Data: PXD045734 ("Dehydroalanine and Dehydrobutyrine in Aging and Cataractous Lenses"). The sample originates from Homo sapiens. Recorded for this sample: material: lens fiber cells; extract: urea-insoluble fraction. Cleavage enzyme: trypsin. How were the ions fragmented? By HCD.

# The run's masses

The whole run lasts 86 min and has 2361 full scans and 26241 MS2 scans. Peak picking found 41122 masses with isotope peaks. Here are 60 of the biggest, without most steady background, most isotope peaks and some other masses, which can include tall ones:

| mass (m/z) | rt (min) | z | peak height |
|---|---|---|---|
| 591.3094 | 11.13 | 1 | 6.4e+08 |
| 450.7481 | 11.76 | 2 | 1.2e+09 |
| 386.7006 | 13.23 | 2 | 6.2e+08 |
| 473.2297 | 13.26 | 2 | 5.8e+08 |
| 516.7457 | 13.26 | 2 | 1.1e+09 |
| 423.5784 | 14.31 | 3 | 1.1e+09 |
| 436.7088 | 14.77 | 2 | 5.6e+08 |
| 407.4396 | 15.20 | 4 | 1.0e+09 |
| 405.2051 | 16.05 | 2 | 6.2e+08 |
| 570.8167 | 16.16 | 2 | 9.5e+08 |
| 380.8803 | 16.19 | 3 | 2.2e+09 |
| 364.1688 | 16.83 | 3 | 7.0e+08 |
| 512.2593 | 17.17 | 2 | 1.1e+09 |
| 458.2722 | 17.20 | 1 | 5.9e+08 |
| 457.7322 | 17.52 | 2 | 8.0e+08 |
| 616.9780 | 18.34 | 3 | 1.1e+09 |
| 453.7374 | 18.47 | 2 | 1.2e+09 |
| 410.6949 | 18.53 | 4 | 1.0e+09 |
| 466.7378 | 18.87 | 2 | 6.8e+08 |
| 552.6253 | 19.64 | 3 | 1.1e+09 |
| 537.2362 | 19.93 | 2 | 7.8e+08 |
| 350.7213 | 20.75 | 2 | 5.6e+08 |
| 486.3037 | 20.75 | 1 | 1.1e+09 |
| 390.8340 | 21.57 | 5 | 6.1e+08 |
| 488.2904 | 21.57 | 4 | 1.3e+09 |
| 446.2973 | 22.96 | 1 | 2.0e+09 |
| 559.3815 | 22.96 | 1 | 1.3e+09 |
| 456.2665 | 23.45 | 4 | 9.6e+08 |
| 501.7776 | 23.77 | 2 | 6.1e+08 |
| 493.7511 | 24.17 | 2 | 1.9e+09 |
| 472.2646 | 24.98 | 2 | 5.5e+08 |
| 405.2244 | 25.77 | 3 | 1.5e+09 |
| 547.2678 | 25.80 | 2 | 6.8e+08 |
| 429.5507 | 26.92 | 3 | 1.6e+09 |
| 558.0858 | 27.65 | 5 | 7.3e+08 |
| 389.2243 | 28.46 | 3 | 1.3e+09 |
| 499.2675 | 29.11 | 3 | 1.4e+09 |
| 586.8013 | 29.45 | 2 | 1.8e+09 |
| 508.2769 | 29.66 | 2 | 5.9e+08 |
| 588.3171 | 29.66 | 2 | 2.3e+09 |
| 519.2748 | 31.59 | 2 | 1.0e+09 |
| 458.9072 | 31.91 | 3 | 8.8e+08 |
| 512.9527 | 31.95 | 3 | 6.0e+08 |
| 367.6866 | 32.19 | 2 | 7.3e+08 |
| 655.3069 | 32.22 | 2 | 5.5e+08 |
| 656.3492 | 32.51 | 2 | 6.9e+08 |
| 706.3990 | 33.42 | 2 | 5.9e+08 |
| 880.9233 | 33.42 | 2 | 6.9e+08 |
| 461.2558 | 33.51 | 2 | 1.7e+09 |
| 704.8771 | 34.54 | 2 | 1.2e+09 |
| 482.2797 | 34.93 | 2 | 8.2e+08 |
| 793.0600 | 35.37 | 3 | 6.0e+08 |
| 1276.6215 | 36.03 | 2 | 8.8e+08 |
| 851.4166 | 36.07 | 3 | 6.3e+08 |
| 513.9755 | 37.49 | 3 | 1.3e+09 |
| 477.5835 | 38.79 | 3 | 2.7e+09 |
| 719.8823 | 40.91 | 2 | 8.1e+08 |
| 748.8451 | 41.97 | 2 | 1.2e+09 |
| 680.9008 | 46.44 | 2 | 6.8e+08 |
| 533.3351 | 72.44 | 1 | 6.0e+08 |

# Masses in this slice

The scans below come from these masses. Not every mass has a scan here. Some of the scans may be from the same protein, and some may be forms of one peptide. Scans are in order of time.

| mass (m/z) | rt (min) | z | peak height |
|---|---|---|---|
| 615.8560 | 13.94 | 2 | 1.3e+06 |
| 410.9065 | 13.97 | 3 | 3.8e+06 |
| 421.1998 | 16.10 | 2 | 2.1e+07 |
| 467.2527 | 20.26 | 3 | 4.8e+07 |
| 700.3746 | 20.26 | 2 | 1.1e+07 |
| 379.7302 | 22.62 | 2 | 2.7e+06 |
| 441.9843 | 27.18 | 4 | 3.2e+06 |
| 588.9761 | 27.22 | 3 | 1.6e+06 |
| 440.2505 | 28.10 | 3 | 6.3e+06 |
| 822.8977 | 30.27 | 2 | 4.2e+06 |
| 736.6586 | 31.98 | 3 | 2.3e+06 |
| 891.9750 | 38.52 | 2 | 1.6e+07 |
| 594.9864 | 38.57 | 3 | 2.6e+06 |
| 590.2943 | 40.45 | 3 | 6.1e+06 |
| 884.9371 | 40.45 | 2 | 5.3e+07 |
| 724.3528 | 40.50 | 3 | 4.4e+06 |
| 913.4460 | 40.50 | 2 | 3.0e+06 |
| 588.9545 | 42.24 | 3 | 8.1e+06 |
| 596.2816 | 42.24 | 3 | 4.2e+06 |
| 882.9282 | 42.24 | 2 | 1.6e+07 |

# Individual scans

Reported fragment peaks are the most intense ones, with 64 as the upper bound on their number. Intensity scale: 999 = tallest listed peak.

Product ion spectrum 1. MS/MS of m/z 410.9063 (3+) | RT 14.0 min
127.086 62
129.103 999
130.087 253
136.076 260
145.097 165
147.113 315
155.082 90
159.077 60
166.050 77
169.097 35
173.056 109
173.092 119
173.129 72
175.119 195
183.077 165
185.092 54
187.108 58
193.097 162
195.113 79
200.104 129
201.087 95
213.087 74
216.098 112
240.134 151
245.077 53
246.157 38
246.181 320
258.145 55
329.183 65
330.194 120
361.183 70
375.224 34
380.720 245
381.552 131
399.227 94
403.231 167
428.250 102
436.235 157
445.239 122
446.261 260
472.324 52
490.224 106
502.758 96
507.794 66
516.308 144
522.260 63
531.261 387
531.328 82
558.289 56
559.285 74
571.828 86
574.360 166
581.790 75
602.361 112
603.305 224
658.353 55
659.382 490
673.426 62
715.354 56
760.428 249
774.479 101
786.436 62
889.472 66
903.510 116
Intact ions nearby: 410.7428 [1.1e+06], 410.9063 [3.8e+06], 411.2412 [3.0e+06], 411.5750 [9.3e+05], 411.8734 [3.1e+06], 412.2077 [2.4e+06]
Call: AQKETVKAEVK (prob. 0.99)
Labelled peaks:
127.086 62 ?
129.103 999 y1-18
130.087 253 y1-17
136.076 260 ?
145.097 165 ?
147.113 315 y1
155.082 90 ?
159.077 60 ?
166.050 77 ?
169.097 35 ?
173.056 109 ?
173.092 119 ?
173.129 72 ?
175.119 195 ?
183.077 165 b2-17
185.092 54 ?
187.108 58 ?
193.097 162 ?
195.113 79 ?
200.104 129 b2
201.087 95 ?
213.087 74 ?
216.098 112 ?
240.134 151 ?
245.077 53 ?
246.157 38 ?
246.181 320 y2
258.145 55 ?
329.183 65 b6^2+
330.194 120 ?
361.183 70 ?
375.224 34 y3
380.720 245 ?
381.552 131 ?
399.227 94 ?
403.231 167 ?
428.250 102 y4-18
436.235 157 ?
445.239 122 ?
446.261 260 y4
472.324 52 ?
490.224 106 ?
502.758 96 ?
507.794 66 y9-17^2+
516.308 144 y9^2+
522.260 63 ?
531.261 387 ?
531.328 82 ?
558.289 56 b5
559.285 74 ?
571.828 86 y10-17^2+
574.360 166 y5
581.790 75 ?
602.361 112 ?
603.305 224 ?
658.353 55 ?
659.382 490 ?
673.426 62 y6
715.354 56 ?
760.428 249 ?
774.479 101 y7
786.436 62 ?
889.472 66 ?
903.510 116 y8
Likely co-fragmented peptide: ATGDETGAKVER, 3+, precursor 411.87. Ions: b2 173.092, y1 175.119, y3 403.231, y4 531.328, y5 602.361, y6 659.382, y7 760.428, y8 889.472

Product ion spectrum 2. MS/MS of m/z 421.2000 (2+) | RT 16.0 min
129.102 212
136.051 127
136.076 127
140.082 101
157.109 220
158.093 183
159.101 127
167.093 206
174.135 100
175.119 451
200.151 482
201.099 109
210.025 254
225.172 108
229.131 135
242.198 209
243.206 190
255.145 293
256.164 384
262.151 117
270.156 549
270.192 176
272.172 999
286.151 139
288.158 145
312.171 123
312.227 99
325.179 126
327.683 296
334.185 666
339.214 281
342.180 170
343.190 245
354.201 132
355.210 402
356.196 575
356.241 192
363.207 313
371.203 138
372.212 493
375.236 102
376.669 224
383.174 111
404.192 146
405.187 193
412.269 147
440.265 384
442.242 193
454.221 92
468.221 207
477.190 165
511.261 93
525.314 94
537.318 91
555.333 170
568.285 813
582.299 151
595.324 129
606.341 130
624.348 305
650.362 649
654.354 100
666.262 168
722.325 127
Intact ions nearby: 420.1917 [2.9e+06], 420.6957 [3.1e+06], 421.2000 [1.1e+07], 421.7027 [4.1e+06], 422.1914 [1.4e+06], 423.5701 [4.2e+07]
Call: no confident match

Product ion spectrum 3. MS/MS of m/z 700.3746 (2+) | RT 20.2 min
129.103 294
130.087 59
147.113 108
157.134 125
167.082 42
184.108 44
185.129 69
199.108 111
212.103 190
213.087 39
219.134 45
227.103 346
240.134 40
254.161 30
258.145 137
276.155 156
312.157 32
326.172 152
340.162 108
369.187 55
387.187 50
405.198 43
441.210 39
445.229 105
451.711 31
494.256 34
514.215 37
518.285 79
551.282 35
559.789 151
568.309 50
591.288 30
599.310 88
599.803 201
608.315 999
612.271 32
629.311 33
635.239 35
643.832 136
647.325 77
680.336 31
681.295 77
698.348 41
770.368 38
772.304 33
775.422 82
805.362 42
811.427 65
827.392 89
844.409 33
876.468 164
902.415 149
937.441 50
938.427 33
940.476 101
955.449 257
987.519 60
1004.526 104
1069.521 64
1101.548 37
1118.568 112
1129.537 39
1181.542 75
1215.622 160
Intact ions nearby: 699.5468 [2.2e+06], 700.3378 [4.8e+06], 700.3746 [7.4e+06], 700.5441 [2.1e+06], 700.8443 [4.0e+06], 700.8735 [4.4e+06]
Call: LAPNQTKELEEK (prob. 0.99)
Labelled peaks:
129.103 294 y1-18
130.087 59 y1-17
147.113 108 y1
157.134 125 a2
167.082 42 ?
184.108 44 PN-28 internal
185.129 69 b2
199.108 111 ?
212.103 190 PN internal
213.087 39 ?
219.134 45 ?
227.103 346 ?
240.134 40 ?
254.161 30 ?
258.145 137 y2-18
276.155 156 y2
312.157 32 ?
326.172 152 ?
340.162 108 PNQ internal
369.187 55 ?
387.187 50 y3-18
405.198 43 y3
441.210 39 PNQT internal
445.229 105 ?
451.711 31 ?
494.256 34 y8-17^2+
514.215 37 ?
518.285 79 y4
551.282 35 ?
559.789 151 y9^2+
568.309 50 ?
591.288 30 ?
599.310 88 y10-18^2+
599.803 201 y10-17^2+
608.315 999 y10^2+
612.271 32 ?
629.311 33 y5-18
635.239 35 ?
643.832 136 y11^2+
647.325 77 y5
680.336 31 ?
681.295 77 ?
698.348 41 PNQTKE internal
770.368 38 ?
772.304 33 ?
775.422 82 y6
805.362 42 ?
811.427 65 ?
827.392 89 ?
844.409 33 ?
876.468 164 y7
902.415 149 ?
937.441 50 ?
938.427 33 ?
940.476 101 ?
955.449 257 ?
987.519 60 ?
1004.526 104 y8
1069.521 64 ?
1101.548 37 y9-17
1118.568 112 y9
1129.537 39 ?
1181.542 75 ?
1215.622 160 y10

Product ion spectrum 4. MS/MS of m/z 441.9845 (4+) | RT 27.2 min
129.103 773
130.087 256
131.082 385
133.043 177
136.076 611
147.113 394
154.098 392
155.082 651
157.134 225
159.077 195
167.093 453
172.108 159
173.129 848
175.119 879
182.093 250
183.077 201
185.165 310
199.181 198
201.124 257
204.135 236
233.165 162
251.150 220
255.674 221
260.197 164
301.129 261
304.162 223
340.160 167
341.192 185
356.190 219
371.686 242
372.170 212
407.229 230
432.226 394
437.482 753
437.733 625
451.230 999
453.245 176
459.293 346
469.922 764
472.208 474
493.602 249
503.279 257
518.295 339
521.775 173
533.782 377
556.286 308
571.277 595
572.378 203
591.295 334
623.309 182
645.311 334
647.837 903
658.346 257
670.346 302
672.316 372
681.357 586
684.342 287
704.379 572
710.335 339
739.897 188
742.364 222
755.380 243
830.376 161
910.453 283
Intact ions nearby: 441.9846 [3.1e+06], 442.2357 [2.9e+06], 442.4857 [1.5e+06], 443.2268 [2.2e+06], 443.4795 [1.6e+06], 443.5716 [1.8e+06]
Call: QASALIDRPAPH(cam)FER (prob. 0.90)
Labelled peaks:
129.103 773 ?
130.087 256 ?
131.082 385 AS-28 internal
133.043 177 ?
136.076 611 ?
147.113 394 ?
154.098 392 ?
155.082 651 ?
157.134 225 ?
159.077 195 AS internal
167.093 453 ?
172.108 159 a2
173.129 848 ?
175.119 879 y1
182.093 250 b2-18
183.077 201 b2-17
185.165 310 ?
199.181 198 ?
201.124 257 ?
204.135 236 ?
233.165 162 ?
251.150 220 ?
255.674 221 ?
260.197 164 ?
301.129 261 ?
304.162 223 y2
340.160 167 b4-18
341.192 185 ?
356.190 219 y8^3+
371.686 242 y5^2+
372.170 212 ?
407.229 230 ?
432.226 394 y10^3+
437.482 753 precursor-18^4+
437.733 625 precursor-17^4+
451.230 999 y3
453.245 176 b5-18
459.293 346 ?
469.922 764 y11^3+
472.208 474 ?
493.602 249 y12^3+
503.279 257 b10-18^2+
518.295 339 ?
521.775 173 ?
533.782 377 y8^2+
556.286 308 ?
571.277 595 ?
572.378 203 ?
591.295 334 y9^2+
623.309 182 ?
645.311 334 y4
647.837 903 y10^2+
658.346 257 ?
670.346 302 ?
672.316 372 ?
681.357 586 b7-18
684.342 287 ?
704.379 572 y11^2+
710.335 339 ?
739.897 188 y12^2+
742.364 222 y5
755.380 243 ?
830.376 161 ?
910.453 283 y7

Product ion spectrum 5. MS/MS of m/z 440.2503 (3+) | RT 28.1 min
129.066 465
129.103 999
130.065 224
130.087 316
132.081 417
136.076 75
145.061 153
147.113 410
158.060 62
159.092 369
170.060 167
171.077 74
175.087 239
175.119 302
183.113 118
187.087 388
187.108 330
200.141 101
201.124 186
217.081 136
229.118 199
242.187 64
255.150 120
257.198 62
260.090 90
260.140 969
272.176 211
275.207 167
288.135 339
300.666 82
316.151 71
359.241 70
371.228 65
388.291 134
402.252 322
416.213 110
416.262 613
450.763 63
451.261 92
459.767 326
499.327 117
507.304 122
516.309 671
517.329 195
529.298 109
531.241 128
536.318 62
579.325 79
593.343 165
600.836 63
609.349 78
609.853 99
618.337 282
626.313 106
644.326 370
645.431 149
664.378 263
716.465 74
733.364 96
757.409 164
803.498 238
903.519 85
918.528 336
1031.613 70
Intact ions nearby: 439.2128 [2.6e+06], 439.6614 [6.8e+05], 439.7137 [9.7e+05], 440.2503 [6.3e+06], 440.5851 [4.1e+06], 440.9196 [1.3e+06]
Call: TWLDSAKEIKK (prob. 0.99)
Labelled peaks:
129.066 465 ?
129.103 999 y1-18
130.065 224 ?
130.087 316 y1-17
132.081 417 ?
136.076 75 ?
145.061 153 ?
147.113 410 y1
158.060 62 ?
159.092 369 imm W
170.060 167 ?
171.077 74 ?
175.087 239 ?
175.119 302 ?
183.113 118 ?
187.087 388 ?
187.108 330 ?
200.141 101 AK internal
201.124 186 LD-28 internal
217.081 136 ?
229.118 199 LD internal
242.187 64 IK internal
255.150 120 ?
257.198 62 y2-18
260.090 90 ?
260.140 969 a2
272.176 211 ?
275.207 167 y2
288.135 339 b2
300.666 82 ?
316.151 71 LDS internal
359.241 70 ?
371.228 65 KEI internal
388.291 134 y3
402.252 322 y7^2+
416.213 110 SAKE internal
416.262 613 ?
450.763 63 y8-18^2+
451.261 92 ?
459.767 326 y8^2+
499.327 117 y4-18
507.304 122 y9-18^2+
516.309 671 y9^2+
517.329 195 y4
529.298 109 ?
531.241 128 ?
536.318 62 ?
579.325 79 ?
593.343 165 ?
600.836 63 y10-17^2+
609.349 78 y10^2+
609.853 99 y10^2+ isotope
618.337 282 ?
626.313 106 ?
644.326 370 ?
645.431 149 y5
664.378 263 ?
716.465 74 y6
733.364 96 ?
757.409 164 ?
803.498 238 y7
903.519 85 ?
918.528 336 y8
1031.613 70 y9

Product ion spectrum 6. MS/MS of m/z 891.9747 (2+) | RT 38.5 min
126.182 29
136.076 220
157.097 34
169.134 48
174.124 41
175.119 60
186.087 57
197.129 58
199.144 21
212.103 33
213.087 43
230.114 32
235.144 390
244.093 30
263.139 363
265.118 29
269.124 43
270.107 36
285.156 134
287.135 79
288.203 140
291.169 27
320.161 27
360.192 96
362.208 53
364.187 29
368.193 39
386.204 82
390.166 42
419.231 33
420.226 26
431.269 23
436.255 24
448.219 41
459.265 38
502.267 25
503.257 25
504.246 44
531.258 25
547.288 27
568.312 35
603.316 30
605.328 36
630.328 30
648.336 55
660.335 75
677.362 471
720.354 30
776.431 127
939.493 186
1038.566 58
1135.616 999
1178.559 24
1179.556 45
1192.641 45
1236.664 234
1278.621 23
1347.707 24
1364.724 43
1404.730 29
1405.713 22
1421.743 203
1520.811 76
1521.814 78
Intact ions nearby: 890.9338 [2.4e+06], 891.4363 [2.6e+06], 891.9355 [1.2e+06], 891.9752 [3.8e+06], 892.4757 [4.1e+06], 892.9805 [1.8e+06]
Call: YVVGQTPVYVPYEIR (prob. 0.99)
Labelled peaks:
126.182 29 ?
136.076 220 imm Y
157.097 34 VG internal
169.134 48 PV-28 internal
174.124 41 ?
175.119 60 y1
186.087 57 GQ internal
197.129 58 PV internal
199.144 21 VV internal
212.103 33 QT-18 internal
213.087 43 ?
230.114 32 QT internal
235.144 390 a2
244.093 30 ?
263.139 363 b2
265.118 29 ?
269.124 43 GQT-18 internal
270.107 36 ?
285.156 134 VGQ internal
287.135 79 GQT internal
288.203 140 y2
291.169 27 ?
320.161 27 ?
360.192 96 PVY internal
362.208 53 b3
364.187 29 ?
368.193 39 ?
386.204 82 VGQT internal
390.166 42 PYE internal
419.231 33 b4
420.226 26 ?
431.269 23 ?
436.255 24 ?
448.219 41 ?
459.265 38 ?
502.267 25 ?
503.257 25 ?
504.246 44 ?
531.258 25 ?
547.288 27 b5
568.312 35 y9^2+
603.316 30 ?
605.328 36 ?
630.328 30 b6-18
648.336 55 b6
660.335 75 y5-17
677.362 471 y5
720.354 30 ?
776.431 127 y6
939.493 186 y7
1038.566 58 y8
1135.616 999 y9
1178.559 24 ?
1179.556 45 ?
1192.641 45 ?
1236.664 234 y10
1278.621 23 ?
1347.707 24 y11-17
1364.724 43 y11
1404.730 29 ?
1405.713 22 ?
1421.743 203 y12
1520.811 76 y13
1521.814 78 y13 isotope

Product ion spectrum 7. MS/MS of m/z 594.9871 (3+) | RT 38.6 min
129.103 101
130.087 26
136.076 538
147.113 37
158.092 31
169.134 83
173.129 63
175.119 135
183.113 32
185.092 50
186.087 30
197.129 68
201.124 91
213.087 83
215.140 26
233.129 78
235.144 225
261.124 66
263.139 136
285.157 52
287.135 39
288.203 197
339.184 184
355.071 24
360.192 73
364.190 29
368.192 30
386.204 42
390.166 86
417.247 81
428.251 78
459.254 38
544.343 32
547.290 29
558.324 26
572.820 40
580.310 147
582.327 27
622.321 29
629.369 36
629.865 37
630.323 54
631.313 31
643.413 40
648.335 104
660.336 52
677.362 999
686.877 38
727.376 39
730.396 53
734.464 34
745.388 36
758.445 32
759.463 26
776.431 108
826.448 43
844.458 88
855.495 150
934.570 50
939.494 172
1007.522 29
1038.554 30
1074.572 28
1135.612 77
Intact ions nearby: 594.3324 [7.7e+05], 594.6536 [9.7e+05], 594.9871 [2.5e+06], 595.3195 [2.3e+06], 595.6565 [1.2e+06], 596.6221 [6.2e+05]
Same neutral mass as scan 6, at another charge and at about the same time. The peaks in common include scan 6's b6, y1, y2, y5, y6, y7, y8 and y9.
Call: YVVGQTPVYVPYEIR (prob. 0.99)
Labelled peaks:
129.103 101 ?
130.087 26 ?
136.076 538 imm Y
147.113 37 ?
158.092 31 y1-17
169.134 83 PV-28 internal
173.129 63 ?
175.119 135 y1
183.113 32 ?
185.092 50 ?
186.087 30 GQ internal
197.129 68 PV internal
201.124 91 ?
213.087 83 ?
215.140 26 ?
233.129 78 PY-28 internal
235.144 225 a2
261.124 66 PY internal
263.139 136 b2
285.157 52 VGQ internal
287.135 39 GQT internal
288.203 197 y2
339.184 184 y5^2+
355.071 24 ?
360.192 73 PVY internal
364.190 29 ?
368.192 30 ?
386.204 42 VGQT internal
390.166 86 PYE internal
417.247 81 y3
428.251 78 ?
459.254 38 ?
544.343 32 ?
547.290 29 b5
558.324 26 ?
572.820 40 ?
580.310 147 y4
582.327 27 ?
622.321 29 ?
629.369 36 ?
629.865 37 ?
630.323 54 b6-18
631.313 31 b6-17
643.413 40 ?
648.335 104 b6
660.336 52 y5-17
677.362 999 y5
686.877 38 ?
727.376 39 b7-18
730.396 53 ?
734.464 34 ?
745.388 36 b7
758.445 32 ?
759.463 26 ?
776.431 108 y6
826.448 43 b8-18
844.458 88 b8
855.495 150 ?
934.570 50 ?
939.494 172 y7
1007.522 29 b9
1038.554 30 y8
1074.572 28 ?
1135.612 77 y9

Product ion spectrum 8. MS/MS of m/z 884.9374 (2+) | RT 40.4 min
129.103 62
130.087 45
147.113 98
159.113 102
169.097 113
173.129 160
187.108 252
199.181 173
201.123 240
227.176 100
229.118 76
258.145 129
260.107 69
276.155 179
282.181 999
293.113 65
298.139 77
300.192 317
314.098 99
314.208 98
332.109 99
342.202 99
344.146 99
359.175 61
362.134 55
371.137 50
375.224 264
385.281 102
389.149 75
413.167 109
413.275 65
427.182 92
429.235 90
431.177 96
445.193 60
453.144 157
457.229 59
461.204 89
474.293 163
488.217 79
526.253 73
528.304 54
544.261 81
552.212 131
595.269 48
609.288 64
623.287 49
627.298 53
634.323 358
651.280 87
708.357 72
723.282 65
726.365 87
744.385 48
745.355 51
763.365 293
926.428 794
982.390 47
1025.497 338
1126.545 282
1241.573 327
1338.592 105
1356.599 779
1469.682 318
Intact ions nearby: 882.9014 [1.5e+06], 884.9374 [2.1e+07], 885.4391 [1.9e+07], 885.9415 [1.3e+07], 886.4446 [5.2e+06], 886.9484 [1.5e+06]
Call: VSLLDDTVYEC(cam)VVEK (prob. 0.99)
Labelled peaks:
129.103 62 y1-18
130.087 45 y1-17
147.113 98 y1
159.113 102 a2
169.097 113 b2-18
173.129 160 SL-28 internal
187.108 252 b2
199.181 173 LL-28 internal
201.123 240 SL internal
227.176 100 LL internal
229.118 76 LD internal
258.145 129 y2-18
260.107 69 C(cam)V internal
276.155 179 y2
282.181 999 b3-18
293.113 65 YE internal
298.139 77 ?
300.192 317 b3
314.098 99 DDT-18 internal
314.208 98 SLL internal
332.109 99 DDT internal
342.202 99 LLD internal
344.146 99 LDD internal
359.175 61 C(cam)VV internal
362.134 55 ?
371.137 50 EC(cam)V-18 internal
375.224 264 y3
385.281 102 a4
389.149 75 EC(cam)V internal
413.167 109 ?
413.275 65 b4
427.182 92 ?
429.235 90 SLLD internal
431.177 96 DDTV internal
445.193 60 LDDT internal
453.144 157 YEC(cam) internal
457.229 59 LLDD internal
461.204 89 ?
474.293 163 y4
488.217 79 EC(cam)VV internal
526.253 73 ?
528.304 54 b5
544.261 81 ?
552.212 131 VYEC(cam) internal
595.269 48 ?
609.288 64 ?
623.287 49 ?
627.298 53 ?
634.323 358 y5
651.280 87 ?
708.357 72 ?
723.282 65 ?
726.365 87 b7-18
744.385 48 b7
745.355 51 y6-18
763.365 293 y6
926.428 794 y7
982.390 47 ?
1025.497 338 y8
1126.545 282 y9
1241.573 327 y10
1338.592 105 y11-18
1356.599 779 y11
1469.682 318 y12

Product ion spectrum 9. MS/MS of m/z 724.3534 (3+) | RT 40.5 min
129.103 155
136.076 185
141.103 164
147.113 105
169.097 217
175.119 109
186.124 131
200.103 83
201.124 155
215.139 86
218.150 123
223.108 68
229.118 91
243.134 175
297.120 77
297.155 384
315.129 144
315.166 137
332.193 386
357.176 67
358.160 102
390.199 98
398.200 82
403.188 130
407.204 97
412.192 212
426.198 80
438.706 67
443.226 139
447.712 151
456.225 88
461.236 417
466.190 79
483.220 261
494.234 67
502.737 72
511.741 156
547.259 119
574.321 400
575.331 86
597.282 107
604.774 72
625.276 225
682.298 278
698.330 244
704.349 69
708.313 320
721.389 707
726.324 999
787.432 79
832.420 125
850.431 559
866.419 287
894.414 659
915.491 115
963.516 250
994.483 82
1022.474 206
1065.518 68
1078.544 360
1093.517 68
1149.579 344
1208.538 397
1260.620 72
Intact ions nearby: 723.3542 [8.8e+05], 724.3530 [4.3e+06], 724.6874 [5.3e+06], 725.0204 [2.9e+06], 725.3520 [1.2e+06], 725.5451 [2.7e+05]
Call: SYRSMTPAQADLEFLENAK (prob. 0.99)
Labelled peaks:
129.103 155 y1-18
136.076 185 imm Y
141.103 164 PA-28 internal
147.113 105 y1
169.097 217 PA internal
175.119 109 ?
186.124 131 ?
200.103 83 AQ internal
201.124 155 y2-17
215.139 86 LE-28 internal
218.150 123 y2
223.108 68 a2
229.118 91 DL internal
243.134 175 LE internal
297.120 77 ?
297.155 384 PAQ internal
315.129 144 QAD internal
315.166 137 y3-17
332.193 386 y3
357.176 67 LEN internal
358.160 102 DLE internal
390.199 98 ?
398.200 82 ?
403.188 130 b7-18^2+
407.204 97 b3
412.192 212 b7^2+
426.198 80 ?
438.706 67 b8-18^2+
443.226 139 y4-18
447.712 151 b8^2+
456.225 88 ?
461.236 417 y4
466.190 79 ?
483.220 261 PAQAD internal
494.234 67 b4
502.737 72 b9-18^2+
511.741 156 b9^2+
547.259 119 b10^2+
574.321 400 y5
575.331 86 ?
597.282 107 a5
604.774 72 b11^2+
625.276 225 b5
682.298 278 ?
698.330 244 a6
704.349 69 ?
708.313 320 b6-18
721.389 707 y6
726.324 999 b6
787.432 79 ?
832.420 125 y7-18
850.431 559 y7
866.419 287 a8
894.414 659 b8
915.491 115 ?
963.516 250 y8
994.483 82 a9
1022.474 206 b9
1065.518 68 a10
1078.544 360 y9
1093.517 68 b10
1149.579 344 y10
1208.538 397 b11
1260.620 72 y11-17

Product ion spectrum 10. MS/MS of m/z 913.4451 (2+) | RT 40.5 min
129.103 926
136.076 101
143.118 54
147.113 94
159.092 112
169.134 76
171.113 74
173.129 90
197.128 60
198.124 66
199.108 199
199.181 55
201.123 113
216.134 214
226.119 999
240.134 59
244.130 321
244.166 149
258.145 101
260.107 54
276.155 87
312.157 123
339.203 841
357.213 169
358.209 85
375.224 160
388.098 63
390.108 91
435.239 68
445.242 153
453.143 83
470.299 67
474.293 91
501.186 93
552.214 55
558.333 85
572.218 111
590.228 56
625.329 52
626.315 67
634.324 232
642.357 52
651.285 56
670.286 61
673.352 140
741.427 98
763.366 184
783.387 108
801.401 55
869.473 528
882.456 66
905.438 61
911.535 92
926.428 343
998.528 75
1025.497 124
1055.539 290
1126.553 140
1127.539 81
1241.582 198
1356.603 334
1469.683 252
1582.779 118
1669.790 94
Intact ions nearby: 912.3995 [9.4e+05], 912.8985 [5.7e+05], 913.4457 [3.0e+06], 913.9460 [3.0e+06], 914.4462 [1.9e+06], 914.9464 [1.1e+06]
Against scan 8, this peptide measures about 57.02 Da heavier. Recurring here: that scan's y5, y6, y7, y8, y9, y10, y11 and y12. Shifted by that mass: that scan's b2 to 244.130, b3 to 357.213, b4 to 470.299, b7 to 801.401.
Call: (cam)-VSLLDDTVYEC(cam)VVEK (prob. 0.85)
Labelled peaks:
129.103 926 a1
136.076 101 imm Y
143.118 54 ?
147.113 94 y1
159.092 112 ?
169.134 76 ?
171.113 74 ?
173.129 90 SL-28 internal
197.128 60 ?
198.124 66 ?
199.108 199 ?
199.181 55 ?
201.123 113 SL internal
216.134 214 a2
226.119 999 b2-18
240.134 59 ?
244.130 321 b2
244.166 149 ?
258.145 101 y2-18
260.107 54 C(cam)V internal
276.155 87 y2
312.157 123 ?
339.203 841 b3-18
357.213 169 b3
358.209 85 ?
375.224 160 y3
388.098 63 ?
390.108 91 ?
435.239 68 ?
445.242 153 ?
453.143 83 YEC(cam) internal
470.299 67 b4
474.293 91 y4
501.186 93 ?
552.214 55 VYEC(cam) internal
558.333 85 ?
572.218 111 ?
590.228 56 ?
625.329 52 ?
626.315 67 ?
634.324 232 y5
642.357 52 ?
651.285 56 ?
670.286 61 y11-17^2+
673.352 140 ?
741.427 98 ?
763.366 184 y6
783.387 108 b7-18
801.401 55 b7
869.473 528 ?
882.456 66 b8-18
905.438 61 ?
911.535 92 ?
926.428 343 y7
998.528 75 ?
1025.497 124 y8
1055.539 290 ?
1126.553 140 y9
1127.539 81 ?
1241.582 198 y10
1356.603 334 y11
1469.683 252 y12
1582.779 118 y13
1669.790 94 y14

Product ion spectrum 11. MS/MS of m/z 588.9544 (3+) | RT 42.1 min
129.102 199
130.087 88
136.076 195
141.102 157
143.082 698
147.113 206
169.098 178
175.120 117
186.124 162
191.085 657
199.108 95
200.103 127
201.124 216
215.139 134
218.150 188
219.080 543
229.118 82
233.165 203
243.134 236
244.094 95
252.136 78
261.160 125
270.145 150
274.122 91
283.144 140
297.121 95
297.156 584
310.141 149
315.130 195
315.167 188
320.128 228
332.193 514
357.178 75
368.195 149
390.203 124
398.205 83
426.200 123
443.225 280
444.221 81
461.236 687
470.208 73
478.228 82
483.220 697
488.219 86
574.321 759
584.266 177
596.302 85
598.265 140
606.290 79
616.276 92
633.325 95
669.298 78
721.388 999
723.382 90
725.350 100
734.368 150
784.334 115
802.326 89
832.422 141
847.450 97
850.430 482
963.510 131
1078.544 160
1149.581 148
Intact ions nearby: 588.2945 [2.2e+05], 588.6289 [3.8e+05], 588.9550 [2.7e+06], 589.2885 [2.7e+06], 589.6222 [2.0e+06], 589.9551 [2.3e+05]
Relative to scan 9, the neutral mass is about 406.20 Da lighter. Recurring here: that scan's y3, y4, y5, y6, y7, y8, y9 and y10. Moved by the same mass: scan 9's b5 to 219.080 (b2 here), b6 to 320.128 (b3 here), b8 to 488.219 (b5 here), b9 to 616.276 (b6 here).
Call: SMTPAQADLEFLENAK (prob. 0.99)
Labelled peaks:
129.102 199 y1-18
130.087 88 y1-17
136.076 195 ?
141.102 157 PA-28 internal
143.082 698 ?
147.113 206 y1
169.098 178 PA internal
175.120 117 ?
186.124 162 ?
191.085 657 a2
199.108 95 TP internal
200.103 127 AQ internal
201.124 216 y2-17
215.139 134 LE-28 internal
218.150 188 y2
219.080 543 b2
229.118 82 DL internal
233.165 203 FL-28 internal
243.134 236 LE internal
244.094 95 EN internal
252.136 78 TPA-18 internal
261.160 125 FL internal
270.145 150 TPA internal
274.122 91 ?
283.144 140 ?
297.121 95 ?
297.156 584 PAQ internal
310.141 149 ?
315.130 195 QAD internal
315.167 188 y3-17
320.128 228 b3
332.193 514 y3
357.178 75 LEN internal
368.195 149 PAQA internal
390.203 124 LEF internal
398.205 83 TPAQ internal
426.200 123 ?
443.225 280 y4-18
444.221 81 ?
461.236 687 y4
470.208 73 b5-18
478.228 82 ?
483.220 697 PAQAD internal
488.219 86 b5
574.321 759 y5
584.266 177 ?
596.302 85 PAQADL internal
598.265 140 b6-18
606.290 79 ?
616.276 92 b6
633.325 95 ?
669.298 78 b7-18
721.388 999 y6
723.382 90 ?
725.350 100 ?
734.368 150 ?
784.334 115 b8-18
802.326 89 ?
832.422 141 y7-18
847.450 97 ?
850.430 482 y7
963.510 131 y8
1078.544 160 y9
1149.581 148 y10

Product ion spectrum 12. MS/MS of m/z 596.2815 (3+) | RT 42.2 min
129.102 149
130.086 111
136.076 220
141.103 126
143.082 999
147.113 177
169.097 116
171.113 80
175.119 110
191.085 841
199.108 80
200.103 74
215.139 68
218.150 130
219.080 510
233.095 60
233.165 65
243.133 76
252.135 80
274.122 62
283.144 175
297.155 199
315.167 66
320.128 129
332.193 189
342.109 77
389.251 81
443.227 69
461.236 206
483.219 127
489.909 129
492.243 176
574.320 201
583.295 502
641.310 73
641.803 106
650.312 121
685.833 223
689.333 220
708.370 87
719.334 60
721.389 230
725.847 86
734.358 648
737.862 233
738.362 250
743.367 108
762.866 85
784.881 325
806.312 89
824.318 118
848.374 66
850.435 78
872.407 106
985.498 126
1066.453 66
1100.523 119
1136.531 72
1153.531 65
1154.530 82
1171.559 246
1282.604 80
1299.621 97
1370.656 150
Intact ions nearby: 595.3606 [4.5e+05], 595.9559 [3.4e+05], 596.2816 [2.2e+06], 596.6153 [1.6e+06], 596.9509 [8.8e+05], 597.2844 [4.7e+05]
Relative to scan 11, this peptide measures about 21.98 Da heavier. Shared peaks include scan 11's b3, y1, y2, y3, y4, y5, y6 and y7. Moved by the same mass: that scan's y9 to 1100.523, y10 to 1171.559.
Call: SMTPAQADLEFLENAK and a sodium ion in place of a proton (+21.982 Da), position not fixed by the fragments (prob. 0.90)
Labelled peaks:
129.102 149 y1-18
130.086 111 y1-17
136.076 220 ?
141.103 126 PA-28 internal
143.082 999 ?
147.113 177 y1
169.097 116 PA internal
171.113 80 TP-28 internal
175.119 110 ?
191.085 841 a2
199.108 80 TP internal
200.103 74 AQ internal
215.139 68 LE-28 internal
218.150 130 y2
219.080 510 b2
233.095 60 MT internal
233.165 65 ?
243.133 76 LE internal
252.135 80 ?
274.122 62 ?
283.144 175 ?
297.155 199 PAQ internal
315.167 66 y3-17
320.128 129 b3
332.193 189 y3
342.109 77 ?
389.251 81 ?
443.227 69 y4-18
461.236 206 y4
483.219 127 ?
489.909 129 y13^3+
492.243 176 ?
574.320 201 y5
583.295 502 ?
641.310 73 y11-18^2+
641.803 106 y11-17^2+
650.312 121 y11^2+
685.833 223 y12^2+
689.333 220 ?
708.370 87 ?
719.334 60 ?
721.389 230 y6
725.847 86 y13-17^2+
734.358 648 y13^2+
737.862 233 ?
738.362 250 ?
743.367 108 ?
762.866 85 ?
784.881 325 y14^2+
806.312 89 b8-18
824.318 118 b8
848.374 66 ?
850.435 78 y7
872.407 106 ?
985.498 126 ?
1066.453 66 b10
1100.523 119 y9
1136.531 72 ?
1153.531 65 ?
1154.530 82 y10-17
1171.559 246 y10
1282.604 80 y11-17
1299.621 97 y11
1370.656 150 y12

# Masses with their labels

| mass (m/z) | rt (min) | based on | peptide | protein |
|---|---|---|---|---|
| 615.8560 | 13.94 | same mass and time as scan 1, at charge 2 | AQKETVKAEVK | EPB41 |
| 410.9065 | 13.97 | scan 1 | AQKETVKAEVK | EPB41 |
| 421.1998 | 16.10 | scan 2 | not assigned | - |
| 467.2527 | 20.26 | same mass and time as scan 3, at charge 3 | LAPNQTKELEEK | EPB41 |
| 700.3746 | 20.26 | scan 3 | LAPNQTKELEEK | EPB41 |
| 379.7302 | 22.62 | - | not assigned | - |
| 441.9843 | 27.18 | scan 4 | QASALIDRPAPH(cam)FER | EPB41 |
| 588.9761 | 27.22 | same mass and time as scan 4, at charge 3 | QASALIDRPAPH(cam)FER | EPB41 |
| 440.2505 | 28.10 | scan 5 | TWLDSAKEIKK | EPB41 |
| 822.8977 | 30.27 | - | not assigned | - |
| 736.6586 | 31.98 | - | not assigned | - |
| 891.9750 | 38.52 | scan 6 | YVVGQTPVYVPYEIR | NFASC |
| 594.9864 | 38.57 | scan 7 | YVVGQTPVYVPYEIR | NFASC |
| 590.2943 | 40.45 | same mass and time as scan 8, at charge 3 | VSLLDDTVYEC(cam)VVEK | EPB41 |
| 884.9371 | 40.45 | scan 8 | VSLLDDTVYEC(cam)VVEK | EPB41 |
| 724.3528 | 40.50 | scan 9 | SYRSMTPAQADLEFLENAK | EPB41 |
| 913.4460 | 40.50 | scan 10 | (cam)-VSLLDDTVYEC(cam)VVEK | EPB41 |
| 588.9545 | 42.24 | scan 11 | SMTPAQADLEFLENAK | EPB41 |
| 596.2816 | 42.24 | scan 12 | SMTPAQADLEFLENAK + a sodium ion in place of a proton (+21.982 Da) (site open) | EPB41 |
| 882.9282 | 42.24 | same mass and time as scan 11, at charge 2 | SMTPAQADLEFLENAK | EPB41 |

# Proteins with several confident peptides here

- Scans 1, 3, 4, 5, 8, 9, 10, 11 and 12: 7 peptides of Protein 4.1 (EPB41, P11171). These scans cover residues 214-228, 263-273, 355-366, 373-391, 519-533 and 587-597 of its 864 residues.